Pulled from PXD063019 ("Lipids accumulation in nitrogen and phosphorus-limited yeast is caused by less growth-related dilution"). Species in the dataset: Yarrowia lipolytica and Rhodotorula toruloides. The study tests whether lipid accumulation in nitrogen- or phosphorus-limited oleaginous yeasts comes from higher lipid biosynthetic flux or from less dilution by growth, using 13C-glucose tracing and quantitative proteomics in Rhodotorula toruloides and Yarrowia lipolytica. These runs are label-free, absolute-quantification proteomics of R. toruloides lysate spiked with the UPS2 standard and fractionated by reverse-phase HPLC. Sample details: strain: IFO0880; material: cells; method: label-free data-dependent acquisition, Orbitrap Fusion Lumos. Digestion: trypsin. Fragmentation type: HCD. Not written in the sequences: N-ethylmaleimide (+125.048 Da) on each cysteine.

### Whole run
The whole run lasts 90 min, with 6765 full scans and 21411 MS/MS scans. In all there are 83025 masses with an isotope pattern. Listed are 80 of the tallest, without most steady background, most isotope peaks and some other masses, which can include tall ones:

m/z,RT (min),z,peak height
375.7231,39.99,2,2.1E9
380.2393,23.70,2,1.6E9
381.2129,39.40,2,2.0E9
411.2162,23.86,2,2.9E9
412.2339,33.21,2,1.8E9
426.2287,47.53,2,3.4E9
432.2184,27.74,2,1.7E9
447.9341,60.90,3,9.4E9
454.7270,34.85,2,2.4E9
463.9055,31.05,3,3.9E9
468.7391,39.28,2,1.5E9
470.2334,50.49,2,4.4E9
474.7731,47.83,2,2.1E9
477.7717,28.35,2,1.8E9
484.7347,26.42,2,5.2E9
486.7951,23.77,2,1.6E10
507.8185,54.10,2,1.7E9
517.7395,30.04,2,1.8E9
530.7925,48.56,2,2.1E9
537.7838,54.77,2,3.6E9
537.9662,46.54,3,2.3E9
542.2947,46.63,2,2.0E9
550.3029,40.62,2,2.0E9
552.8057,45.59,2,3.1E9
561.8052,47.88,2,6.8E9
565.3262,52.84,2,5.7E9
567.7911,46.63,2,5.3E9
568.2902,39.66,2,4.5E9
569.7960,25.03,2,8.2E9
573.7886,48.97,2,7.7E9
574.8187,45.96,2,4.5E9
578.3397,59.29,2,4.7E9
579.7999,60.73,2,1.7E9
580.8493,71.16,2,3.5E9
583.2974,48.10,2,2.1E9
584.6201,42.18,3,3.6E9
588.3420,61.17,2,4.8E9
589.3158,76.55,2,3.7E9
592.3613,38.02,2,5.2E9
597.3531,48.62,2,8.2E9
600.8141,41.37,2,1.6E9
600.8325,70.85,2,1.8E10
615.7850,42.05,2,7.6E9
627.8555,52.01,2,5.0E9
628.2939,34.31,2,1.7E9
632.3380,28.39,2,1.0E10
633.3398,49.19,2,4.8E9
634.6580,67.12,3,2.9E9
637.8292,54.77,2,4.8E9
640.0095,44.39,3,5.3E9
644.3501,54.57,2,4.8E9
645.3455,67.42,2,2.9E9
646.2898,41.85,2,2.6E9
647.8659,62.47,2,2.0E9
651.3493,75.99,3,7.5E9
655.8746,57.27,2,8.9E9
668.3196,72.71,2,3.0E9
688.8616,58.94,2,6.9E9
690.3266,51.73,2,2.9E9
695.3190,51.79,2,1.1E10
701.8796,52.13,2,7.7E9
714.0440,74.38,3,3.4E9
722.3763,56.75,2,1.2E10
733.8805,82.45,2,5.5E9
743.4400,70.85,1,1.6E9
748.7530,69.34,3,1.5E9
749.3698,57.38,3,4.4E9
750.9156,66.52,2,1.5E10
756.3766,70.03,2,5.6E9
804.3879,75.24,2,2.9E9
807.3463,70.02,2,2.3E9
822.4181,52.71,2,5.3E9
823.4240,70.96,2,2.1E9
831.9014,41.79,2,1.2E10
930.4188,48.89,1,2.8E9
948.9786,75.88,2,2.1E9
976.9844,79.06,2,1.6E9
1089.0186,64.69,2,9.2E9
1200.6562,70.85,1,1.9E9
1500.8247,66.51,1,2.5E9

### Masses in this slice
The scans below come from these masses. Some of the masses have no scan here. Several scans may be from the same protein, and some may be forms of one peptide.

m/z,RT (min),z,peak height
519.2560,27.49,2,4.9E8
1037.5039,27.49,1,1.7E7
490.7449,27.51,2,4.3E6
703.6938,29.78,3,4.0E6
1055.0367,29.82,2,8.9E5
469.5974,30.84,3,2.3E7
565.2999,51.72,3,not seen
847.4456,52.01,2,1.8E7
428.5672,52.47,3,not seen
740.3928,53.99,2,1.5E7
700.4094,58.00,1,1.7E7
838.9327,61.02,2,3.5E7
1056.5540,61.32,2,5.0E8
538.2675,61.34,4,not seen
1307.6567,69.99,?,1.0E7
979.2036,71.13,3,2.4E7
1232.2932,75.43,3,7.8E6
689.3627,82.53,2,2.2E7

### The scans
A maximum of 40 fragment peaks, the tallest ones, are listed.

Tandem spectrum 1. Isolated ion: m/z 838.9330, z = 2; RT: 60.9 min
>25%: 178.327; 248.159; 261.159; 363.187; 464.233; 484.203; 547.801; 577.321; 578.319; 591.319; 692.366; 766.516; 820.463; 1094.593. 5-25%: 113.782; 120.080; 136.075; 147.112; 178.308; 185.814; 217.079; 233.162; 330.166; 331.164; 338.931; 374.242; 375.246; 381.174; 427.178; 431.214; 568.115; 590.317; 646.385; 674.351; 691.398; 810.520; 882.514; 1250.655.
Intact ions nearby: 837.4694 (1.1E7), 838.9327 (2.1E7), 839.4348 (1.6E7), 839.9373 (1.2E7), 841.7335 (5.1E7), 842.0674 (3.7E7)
Candidate peptides:
* (-17.03)-QESVGVPDHVATLVSR - 90%
Fragment ions: b4 427.178; b5 484.203; y10++ 547.801; y6 646.385; y8 882.514; y10 1094.593

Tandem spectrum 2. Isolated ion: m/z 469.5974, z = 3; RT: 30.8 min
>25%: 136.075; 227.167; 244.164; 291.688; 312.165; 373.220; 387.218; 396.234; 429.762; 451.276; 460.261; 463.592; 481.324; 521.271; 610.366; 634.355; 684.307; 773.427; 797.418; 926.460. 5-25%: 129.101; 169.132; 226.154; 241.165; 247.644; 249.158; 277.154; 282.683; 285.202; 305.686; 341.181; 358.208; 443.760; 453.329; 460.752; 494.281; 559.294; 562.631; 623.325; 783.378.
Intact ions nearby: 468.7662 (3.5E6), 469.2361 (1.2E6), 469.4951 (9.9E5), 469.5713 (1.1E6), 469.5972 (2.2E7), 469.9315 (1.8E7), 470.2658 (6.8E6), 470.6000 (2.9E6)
Candidate peptides:
* RKPVEYIYNPK - 99%
Fragment ions: y1-H2O 129.101; immonium Y 136.075; y2-H2O 226.154; b4++ 241.165; y2 244.164; int(YI-CO) 249.158; int(YI) 277.154; b2 285.202; b5++ 305.686; y3-NH3 341.181; y3 358.208; b6++ 387.218; b7++ 443.760; a4 453.329; p-H2O+++ 463.592; b4 481.324; y4 521.271; b5 610.366; y5 634.355; b6 773.427; y6 797.418; y7 926.460

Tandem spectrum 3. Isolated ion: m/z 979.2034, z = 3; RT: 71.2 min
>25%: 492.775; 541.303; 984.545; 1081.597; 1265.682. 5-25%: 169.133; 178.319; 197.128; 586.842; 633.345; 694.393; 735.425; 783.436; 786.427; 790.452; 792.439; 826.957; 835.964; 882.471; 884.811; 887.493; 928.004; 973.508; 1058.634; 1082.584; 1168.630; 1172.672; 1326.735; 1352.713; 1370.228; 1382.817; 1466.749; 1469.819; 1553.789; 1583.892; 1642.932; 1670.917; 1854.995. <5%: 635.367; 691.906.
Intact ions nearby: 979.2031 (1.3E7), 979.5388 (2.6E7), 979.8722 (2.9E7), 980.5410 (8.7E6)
Candidate peptides:
* VPSPPTRPLLNPLSNSPSPPPSSGSLLAR - 99%
Fragment ions: a2 169.133; b2 197.128; y10++ 492.775; y11++ 541.303; b11++ 586.842; y13++ 633.345; b12++ 635.367; b13++ 691.906; b15-H2O++ 783.436; b15++ 792.439; b16-H2O++ 826.957; b16++ 835.964; y18++ 882.471; y9 887.493; b18++ 928.004; y10 984.545; b10 1058.634; y11 1081.597; y12 1168.630; b11 1172.672; y13 1265.682; y26++ 1326.735; y14 1352.713; y27++ 1370.228; b13 1382.817; y15 1466.749; y16 1553.789; b15 1583.892; a16 1642.932; b16 1670.917; b18 1854.995

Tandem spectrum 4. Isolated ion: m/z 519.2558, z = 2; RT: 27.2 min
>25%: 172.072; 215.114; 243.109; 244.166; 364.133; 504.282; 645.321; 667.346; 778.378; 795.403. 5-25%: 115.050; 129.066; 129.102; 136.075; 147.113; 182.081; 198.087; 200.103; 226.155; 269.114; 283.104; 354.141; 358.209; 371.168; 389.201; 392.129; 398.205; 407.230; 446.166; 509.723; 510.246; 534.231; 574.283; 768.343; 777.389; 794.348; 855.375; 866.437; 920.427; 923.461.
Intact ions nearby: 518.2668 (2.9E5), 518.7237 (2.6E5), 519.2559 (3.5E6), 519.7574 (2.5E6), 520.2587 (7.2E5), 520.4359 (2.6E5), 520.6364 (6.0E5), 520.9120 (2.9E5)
Candidate peptides:
* GGGAQYPYPK - 99%
Fragment ions: b2 115.050; int(GA) 129.066; y1-H2O 129.102; immonium Y 136.075; y1 147.113; b3 172.072; int(AQ) 200.103; a4 215.114; y2-H2O 226.155; b4 243.109; y2 244.166; b5-NH3 354.141; b5 371.168; y6++ 398.205; y3 407.230; y4 504.282; p-H2O++ 510.246; b6 534.231; y5 667.346; y6-NH3 778.378; b8 794.348; y6 795.403; y7 866.437; y8 923.461

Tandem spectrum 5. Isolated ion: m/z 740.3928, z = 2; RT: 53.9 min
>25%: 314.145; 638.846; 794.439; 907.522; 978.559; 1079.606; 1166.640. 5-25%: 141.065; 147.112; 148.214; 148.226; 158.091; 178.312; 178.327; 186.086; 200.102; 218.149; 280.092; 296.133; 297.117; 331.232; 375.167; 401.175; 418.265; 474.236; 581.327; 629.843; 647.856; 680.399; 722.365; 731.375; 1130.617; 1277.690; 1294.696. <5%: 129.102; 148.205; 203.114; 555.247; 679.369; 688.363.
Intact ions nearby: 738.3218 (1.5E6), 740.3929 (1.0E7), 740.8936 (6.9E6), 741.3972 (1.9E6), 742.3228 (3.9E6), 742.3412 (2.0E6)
Candidate peptides:
* ANQSTIEIFTLSR - 85%
Fragment ions: a2 158.091; b2 186.086; b3-H2O 296.133; b3-NH3 297.117; b3 314.145; b4 401.175; y11-H2O++ 638.846; y11++ 647.856; y8 978.559; y9 1079.606; y10 1166.640; y11 1294.696

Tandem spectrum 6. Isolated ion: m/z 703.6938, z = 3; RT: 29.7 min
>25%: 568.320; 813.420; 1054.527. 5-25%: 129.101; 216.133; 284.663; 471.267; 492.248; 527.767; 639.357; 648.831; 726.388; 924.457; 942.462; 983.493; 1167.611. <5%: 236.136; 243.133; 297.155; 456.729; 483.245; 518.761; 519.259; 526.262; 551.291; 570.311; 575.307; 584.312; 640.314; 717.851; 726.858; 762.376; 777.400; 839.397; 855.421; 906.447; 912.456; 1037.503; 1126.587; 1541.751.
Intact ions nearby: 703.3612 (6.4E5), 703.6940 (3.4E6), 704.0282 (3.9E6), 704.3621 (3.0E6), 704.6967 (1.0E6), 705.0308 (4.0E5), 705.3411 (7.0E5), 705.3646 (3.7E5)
Candidate peptides:
* SKPAQSAANGAALESSAPPAAGR - 98%
Fragment ions: b2 216.133; y5++ 236.136; int(LE) 243.133; y6++ 284.663; int(PAQ) 297.155; b10++ 456.729; y5 471.267; b11-H2O++ 483.245; b11++ 492.248; b12-H2O++ 518.761; b12-NH3++ 519.259; int(PAQSAA) 526.262; b12++ 527.767; y6-NH3 551.291; y6 568.320; b13-H2O++ 575.307; b13++ 584.312; y7 639.357; b14-NH3++ 640.314; b14++ 648.831; y8 726.388; b16-H2O++ 726.858; b17-H2O++ 762.376; y9 813.420; b10 912.456; y10-H2O 924.457; y10 942.462; b11 983.493; b12-NH3 1037.503; b12 1054.527; y12 1126.587; b13 1167.611; b17 1541.751

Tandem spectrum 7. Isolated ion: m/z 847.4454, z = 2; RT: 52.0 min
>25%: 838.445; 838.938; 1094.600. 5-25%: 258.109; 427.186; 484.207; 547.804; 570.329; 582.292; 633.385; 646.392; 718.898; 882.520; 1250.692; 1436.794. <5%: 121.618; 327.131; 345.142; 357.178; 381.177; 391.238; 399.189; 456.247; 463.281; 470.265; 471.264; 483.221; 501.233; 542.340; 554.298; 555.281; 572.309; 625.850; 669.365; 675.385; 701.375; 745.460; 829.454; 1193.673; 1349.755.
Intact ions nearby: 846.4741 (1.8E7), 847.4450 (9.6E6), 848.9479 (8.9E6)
Relative to scan 1, the neutral mass is about 17.02 Da heavier. Recurring here: scan 1's y6, y8, y10 and y10++. Shifted by that mass: that scan's b5 to 501.233.
Candidate peptides:
* QESVGVPDHVATLVSR - 99%
Fragment ions: b2 258.109; b3-H2O 327.131; b3 345.142; b4-NH3 427.186; b5-H2O 483.221; b5-NH3 484.207; b5 501.233; y10++ 547.804; b6-H2O 582.292; y12++ 625.850; y6 646.392; y13++ 675.385; y14++ 718.898; y7 745.460; p-H2O++ 838.445; p-NH3++ 838.938; y8 882.520; y10 1094.600; y11 1193.673; y12 1250.692; y13 1349.755; y14 1436.794

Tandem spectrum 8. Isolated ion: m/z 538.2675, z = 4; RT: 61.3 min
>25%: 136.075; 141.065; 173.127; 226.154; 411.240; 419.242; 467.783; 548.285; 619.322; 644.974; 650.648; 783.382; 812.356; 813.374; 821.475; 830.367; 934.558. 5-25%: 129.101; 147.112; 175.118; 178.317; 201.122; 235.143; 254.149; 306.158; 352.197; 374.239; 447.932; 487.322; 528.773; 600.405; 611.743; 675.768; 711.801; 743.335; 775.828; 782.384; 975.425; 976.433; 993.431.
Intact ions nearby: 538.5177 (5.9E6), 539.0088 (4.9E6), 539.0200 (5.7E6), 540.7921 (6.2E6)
Candidate peptides:
* TVGNNVTNEQQAQQLLGGIK with a calcium ion in place of two protons (+37.947 Da) (unlocalised) - 40%
Fragment ions: y1-H2O 129.101; y1 147.112; a2 173.127; b2 201.122; y4 374.239; y5 487.322; y6 600.405; b8-H2O 782.384; y14++ 783.382

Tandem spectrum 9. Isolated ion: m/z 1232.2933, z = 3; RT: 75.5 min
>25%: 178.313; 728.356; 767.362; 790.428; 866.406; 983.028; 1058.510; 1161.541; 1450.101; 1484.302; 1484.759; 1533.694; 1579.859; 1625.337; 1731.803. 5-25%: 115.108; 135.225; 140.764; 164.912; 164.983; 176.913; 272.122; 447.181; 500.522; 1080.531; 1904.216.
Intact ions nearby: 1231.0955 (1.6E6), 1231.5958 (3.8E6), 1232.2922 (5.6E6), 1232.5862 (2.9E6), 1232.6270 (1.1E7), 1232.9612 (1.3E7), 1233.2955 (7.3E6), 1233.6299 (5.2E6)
Candidate peptides:
* SSSNAPLAPLRQPLFPSSLPTPSSTPSSTSPSNGATR - 60%
Fragment ions: int(PSS) 272.122; b5 447.181; b8 728.356; y16++ 767.362; b15++ 790.428; y18++ 866.406; y22++ 1058.510; y12 1161.541; y16 1533.694; b15 1579.859; y18 1731.803

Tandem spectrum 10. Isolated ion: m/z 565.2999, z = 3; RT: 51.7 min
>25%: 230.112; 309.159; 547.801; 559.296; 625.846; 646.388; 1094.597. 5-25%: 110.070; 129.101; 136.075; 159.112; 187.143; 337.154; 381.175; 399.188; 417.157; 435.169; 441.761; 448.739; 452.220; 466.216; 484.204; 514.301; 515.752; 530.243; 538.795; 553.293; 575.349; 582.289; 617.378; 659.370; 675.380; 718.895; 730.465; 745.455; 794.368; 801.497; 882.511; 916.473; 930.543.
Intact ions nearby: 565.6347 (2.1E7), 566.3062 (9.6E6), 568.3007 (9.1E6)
Same neutral mass as scan 7, at another charge and at about the same time. The peaks in common include scan 7's y6, y7, y8, y10, y10++, y12++, y13++ and y14++.
Candidate peptides:
* QESVGVPDHVATLVSR - 99%
Fragment ions: immonium H 110.070; a2 230.112; y8++ 441.761; b9-H2O++ 466.216; b5-NH3 484.204; b10-H2O++ 515.752; y10-H2O++ 538.795; y10++ 547.801; p-H2O+++ 559.296; y5 575.349; b6-H2O 582.289; y12++ 625.846; y6 646.388; y13++ 675.380; y14++ 718.895; y7 745.455; b8-H2O 794.368; y8 882.511; y10 1094.597

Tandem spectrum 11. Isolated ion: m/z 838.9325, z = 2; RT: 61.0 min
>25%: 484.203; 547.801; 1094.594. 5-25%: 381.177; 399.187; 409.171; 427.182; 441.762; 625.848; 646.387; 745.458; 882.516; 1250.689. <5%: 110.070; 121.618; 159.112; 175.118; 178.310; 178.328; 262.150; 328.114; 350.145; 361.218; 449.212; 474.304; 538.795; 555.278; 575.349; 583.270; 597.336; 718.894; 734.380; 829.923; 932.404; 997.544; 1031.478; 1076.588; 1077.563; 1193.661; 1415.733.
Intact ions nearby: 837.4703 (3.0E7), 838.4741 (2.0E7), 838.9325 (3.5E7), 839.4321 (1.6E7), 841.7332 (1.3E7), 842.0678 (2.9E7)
The same precursor as scan 1 and at about the same time. The peaks in common include scan 1's b4, b5, y6, y8, y10 and y10++.
Candidate peptides:
* (-17.03)-QESVGVPDHVATLVSR - 99%
Fragment ions: immonium H 110.070; y1 175.118; y2 262.150; b3 328.114; int(PDH) 350.145; y3 361.218; a4 399.187; b4-H2O 409.171; b4 427.182; y8++ 441.762; int(VPDH) 449.212; y4 474.304; b5 484.203; y10-H2O++ 538.795; y10++ 547.801; a6 555.278; y5 575.349; b6 583.270; y11++ 597.336; y12++ 625.848; y6 646.387; y14++ 718.894; y7 745.458; p-H2O++ 829.923; y8 882.516; b9 932.404; y9 997.544; b10 1031.478; y10-H2O 1076.588; y10-NH3 1077.563; y10 1094.594; y11 1193.661; y12 1250.689

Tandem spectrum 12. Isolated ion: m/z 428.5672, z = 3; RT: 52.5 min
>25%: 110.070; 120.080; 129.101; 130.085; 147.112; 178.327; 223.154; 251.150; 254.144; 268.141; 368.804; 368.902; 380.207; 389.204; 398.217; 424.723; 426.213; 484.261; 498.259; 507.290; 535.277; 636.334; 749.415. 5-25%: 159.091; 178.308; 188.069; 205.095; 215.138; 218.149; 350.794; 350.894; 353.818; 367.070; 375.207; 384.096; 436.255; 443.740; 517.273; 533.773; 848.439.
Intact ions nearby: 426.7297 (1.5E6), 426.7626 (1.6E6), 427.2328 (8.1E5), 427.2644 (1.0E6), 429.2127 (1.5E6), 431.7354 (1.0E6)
Candidate peptides:
* HIFHLEAFAAK - 99%
Fragment ions: immonium H 110.070; immonium F 120.080; y1-H2O 129.101; y1-NH3 130.085; y1 147.112; y2 218.149; a2 223.154; b2 251.150; b4++ 268.141; y7++ 375.207; b3-H2O 380.207; b6++ 389.204; b3 398.217; b7++ 424.723; y4 436.255; y8++ 443.740; b8++ 498.259; y5 507.290; y9++ 517.273; b9++ 533.773; b4 535.277; y6 636.334; y7 749.415; b7 848.439

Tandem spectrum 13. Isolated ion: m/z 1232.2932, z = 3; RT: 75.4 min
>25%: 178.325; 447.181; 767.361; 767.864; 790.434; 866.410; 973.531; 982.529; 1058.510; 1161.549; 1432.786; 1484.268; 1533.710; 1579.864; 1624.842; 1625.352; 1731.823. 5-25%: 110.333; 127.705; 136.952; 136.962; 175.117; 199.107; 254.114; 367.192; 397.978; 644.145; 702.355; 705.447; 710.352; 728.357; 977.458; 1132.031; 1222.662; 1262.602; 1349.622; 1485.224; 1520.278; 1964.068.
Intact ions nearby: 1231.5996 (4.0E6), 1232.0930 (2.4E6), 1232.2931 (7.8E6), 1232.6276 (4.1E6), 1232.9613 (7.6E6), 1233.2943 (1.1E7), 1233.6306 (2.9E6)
Candidate peptides:
* SSSNAPLAPLRQPLFPSSLPTPSSTPSSTSPSNGATR - 90%
Fragment ions: y1 175.117; int(PT) 199.107; b5 447.181; y7 702.355; b8-H2O 710.352; b8 728.357; y16++ 767.361; y16++ M+1 767.864; b15++ 790.434; y18++ 866.410; b19-H2O++ 973.531; y10 977.458; b19++ 982.529; y22++ 1058.510; y23++ 1132.031; y12 1161.549; b12 1222.662; y13 1262.602; y14 1349.622; b14 1432.786; y29++ 1484.268; y16 1533.710; b15 1579.864; y32++ 1624.842; y32++ M+1 1625.352; y18 1731.823; b19 1964.068

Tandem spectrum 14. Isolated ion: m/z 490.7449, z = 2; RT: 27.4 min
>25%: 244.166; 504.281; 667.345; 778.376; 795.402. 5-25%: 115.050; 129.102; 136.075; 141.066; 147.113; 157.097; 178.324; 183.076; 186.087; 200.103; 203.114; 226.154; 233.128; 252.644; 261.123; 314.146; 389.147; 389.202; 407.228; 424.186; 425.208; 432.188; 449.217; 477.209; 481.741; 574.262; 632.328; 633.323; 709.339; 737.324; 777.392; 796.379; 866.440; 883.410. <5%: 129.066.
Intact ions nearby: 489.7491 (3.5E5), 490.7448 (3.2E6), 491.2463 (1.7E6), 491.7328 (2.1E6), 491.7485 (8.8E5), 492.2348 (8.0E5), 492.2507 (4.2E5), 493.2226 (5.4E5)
Against scan 4, the neutral mass is about 57.02 Da lighter. The two peak together, so the shorter may have broken off the longer in the ion source. Shared peaks include that scan's b2, y1, y2, y3, y4, y5, y6 and y7. Shifted by that mass: that scan's b4 to 186.087 (b3 here), b5 to 314.146 (b4 here), b6 to 477.209 (b5 here), b8 to 737.324 (b7 here).
Candidate peptides:
* GGAQYPYPK - 99%
Fragment ions: b2 115.050; int(GA) 129.066; y1-H2O 129.102; immonium Y 136.075; y1 147.113; b3 186.087; int(AQ) 200.103; y2-H2O 226.154; int(YP-CO) 233.128; y2 244.166; y4++ 252.644; int(YP) 261.123; b4 314.146; y3 407.228; int(YPY) 424.186; y7-NH3++ 425.208; a5 449.217; b5 477.209; p-H2O++ 481.741; y4 504.281; b6 574.262; y5 667.345; b7 737.324; y6-NH3 778.376; y6 795.402; y7 866.440

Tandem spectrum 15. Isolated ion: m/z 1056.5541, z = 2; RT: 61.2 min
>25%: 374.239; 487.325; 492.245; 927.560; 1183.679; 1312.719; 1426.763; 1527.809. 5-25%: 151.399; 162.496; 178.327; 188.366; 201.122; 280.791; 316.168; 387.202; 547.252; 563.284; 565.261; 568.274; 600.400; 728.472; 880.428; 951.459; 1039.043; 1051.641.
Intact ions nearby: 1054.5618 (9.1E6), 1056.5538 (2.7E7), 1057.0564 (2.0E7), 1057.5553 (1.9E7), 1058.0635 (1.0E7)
Candidate peptides:
* TVGNNVTNEQQAQQLLGGIK - 99%
Fragment ions: b2 201.122; y4 374.239; y5 487.325; b6-NH3 568.274; y7 728.472; y9 927.560; y11 1183.679; y12 1312.719; y13 1426.763; y14 1527.809

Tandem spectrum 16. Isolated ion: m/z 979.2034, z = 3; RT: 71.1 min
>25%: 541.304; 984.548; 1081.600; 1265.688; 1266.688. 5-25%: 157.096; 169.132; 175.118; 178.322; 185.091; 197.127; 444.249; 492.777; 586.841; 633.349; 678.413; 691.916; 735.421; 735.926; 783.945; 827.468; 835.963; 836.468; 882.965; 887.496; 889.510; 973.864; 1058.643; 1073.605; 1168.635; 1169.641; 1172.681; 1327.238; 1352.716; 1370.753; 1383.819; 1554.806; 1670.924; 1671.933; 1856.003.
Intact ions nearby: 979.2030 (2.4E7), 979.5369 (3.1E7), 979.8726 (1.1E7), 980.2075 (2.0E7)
The same precursor as scan 3 and at about the same time. The peaks in common include scan 3's y10, y10++, y11, y11++, y12, y13, y13++ and y14.
Candidate peptides:
* VPSPPTRPLLNPLSNSPSPPPSSGSLLAR - 90%
Fragment ions: int(PS-CO) 157.096; a2 169.132; y1 175.118; int(PS) 185.091; b2 197.127; y9++ 444.249; y10++ 492.777; y11++ 541.304; b11++ 586.841; y13++ 633.349; b13++ 691.916; b7 735.421; b15-NH3++ 783.945; b16++ 835.963; b16++ M+1 836.468; y9 887.496; y10 984.548; b10 1058.643; b21++ 1073.605; y11 1081.600; y12 1168.635; y12 M+1 1169.641; b11 1172.681; y13 1265.688; y13 M+1 1266.688; y14 1352.716; b16 1670.924; b16 M+1 1671.933

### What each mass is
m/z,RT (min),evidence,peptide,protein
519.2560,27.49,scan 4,GGGAQYPYPK,Uncharacterized protein (A0A0K3C8G4)
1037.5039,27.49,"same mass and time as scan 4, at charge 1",GGGAQYPYPK,Uncharacterized protein (A0A0K3C8G4)
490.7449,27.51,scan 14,GGAQYPYPK,Uncharacterized protein (A0A0K3C8G4)
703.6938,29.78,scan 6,SKPAQSAANGAALESSAPPAAGR,Uncharacterized protein (A0A0K3C995)
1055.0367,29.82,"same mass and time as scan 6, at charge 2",SKPAQSAANGAALESSAPPAAGR,Uncharacterized protein (A0A0K3C995)
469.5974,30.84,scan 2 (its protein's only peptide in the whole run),RKPVEYIYNPK,Galactose oxidase (A0A0K3CT90) (rests on one peptide)
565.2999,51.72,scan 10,QESVGVPDHVATLVSR,Replication factor C subunit 5 (A0A2T0AAD0)
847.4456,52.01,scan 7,QESVGVPDHVATLVSR,Replication factor C subunit 5 (A0A2T0AAD0)
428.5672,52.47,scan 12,HIFHLEAFAAK,Replication factor C subunit 5 (A0A2T0AAD0)
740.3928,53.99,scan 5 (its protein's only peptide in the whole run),ANQSTIEIFTLSR,BY PROTMAP: gi|472585616|gb|EMS23167.1| serum paraoxonase/arylesterase [Rhodosporidium toruloides NP11] gi|647400698|emb|CDR46380.1| RHTO0S12e03884g1_1 [Rhodosporidium toruloides] (A0A0K3CM12) (rests on one peptide)
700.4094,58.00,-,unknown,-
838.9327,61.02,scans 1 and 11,(-17.03)-QESVGVPDHVATLVSR,Replication factor C subunit 5 (A0A2T0AAD0)
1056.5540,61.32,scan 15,TVGNNVTNEQQAQQLLGGIK,"von Willebrand factor, type A domain containing protein (A0A511KMA4)"
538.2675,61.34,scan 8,TVGNNVTNEQQAQQLLGGIK with a calcium ion in place of two protons (+37.947 Da) (unlocalised) (only a guess),"von Willebrand factor, type A domain containing protein (A0A511KMA4), if the peptide is right"
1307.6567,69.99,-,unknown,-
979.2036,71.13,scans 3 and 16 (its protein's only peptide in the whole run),VPSPPTRPLLNPLSNSPSPPPSSGSLLAR,Uncharacterized protein (A0A2T0AI15) (rests on one peptide)
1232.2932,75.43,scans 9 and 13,SSSNAPLAPLRQPLFPSSLPTPSSTPSSTSPSNGATR,Uncharacterized protein (A0A0K3C995)
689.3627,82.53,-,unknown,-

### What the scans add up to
- Scans 1, 7, 10, 11 and 12: 2 peptides of Replication factor C subunit 5 (AAT19DRAFT_13995, A0A2T0AAD0). These scans cover residues 201-216 and 344-354 of its 368 residues.
- Scans 4 and 14: 2 peptides of Uncharacterized protein (FGENESH: predicted gene_2.183, A0A0K3C8G4). These scans cover residues 9-18 of its 100 residues.
- Scans 6 and 13: 2 peptides of Uncharacterized protein (FGENESH: predicted gene_2.483, A0A0K3C995). These scans cover residues 794-816 and 930-966 of its 1086 residues. Scan 9 may belong here too.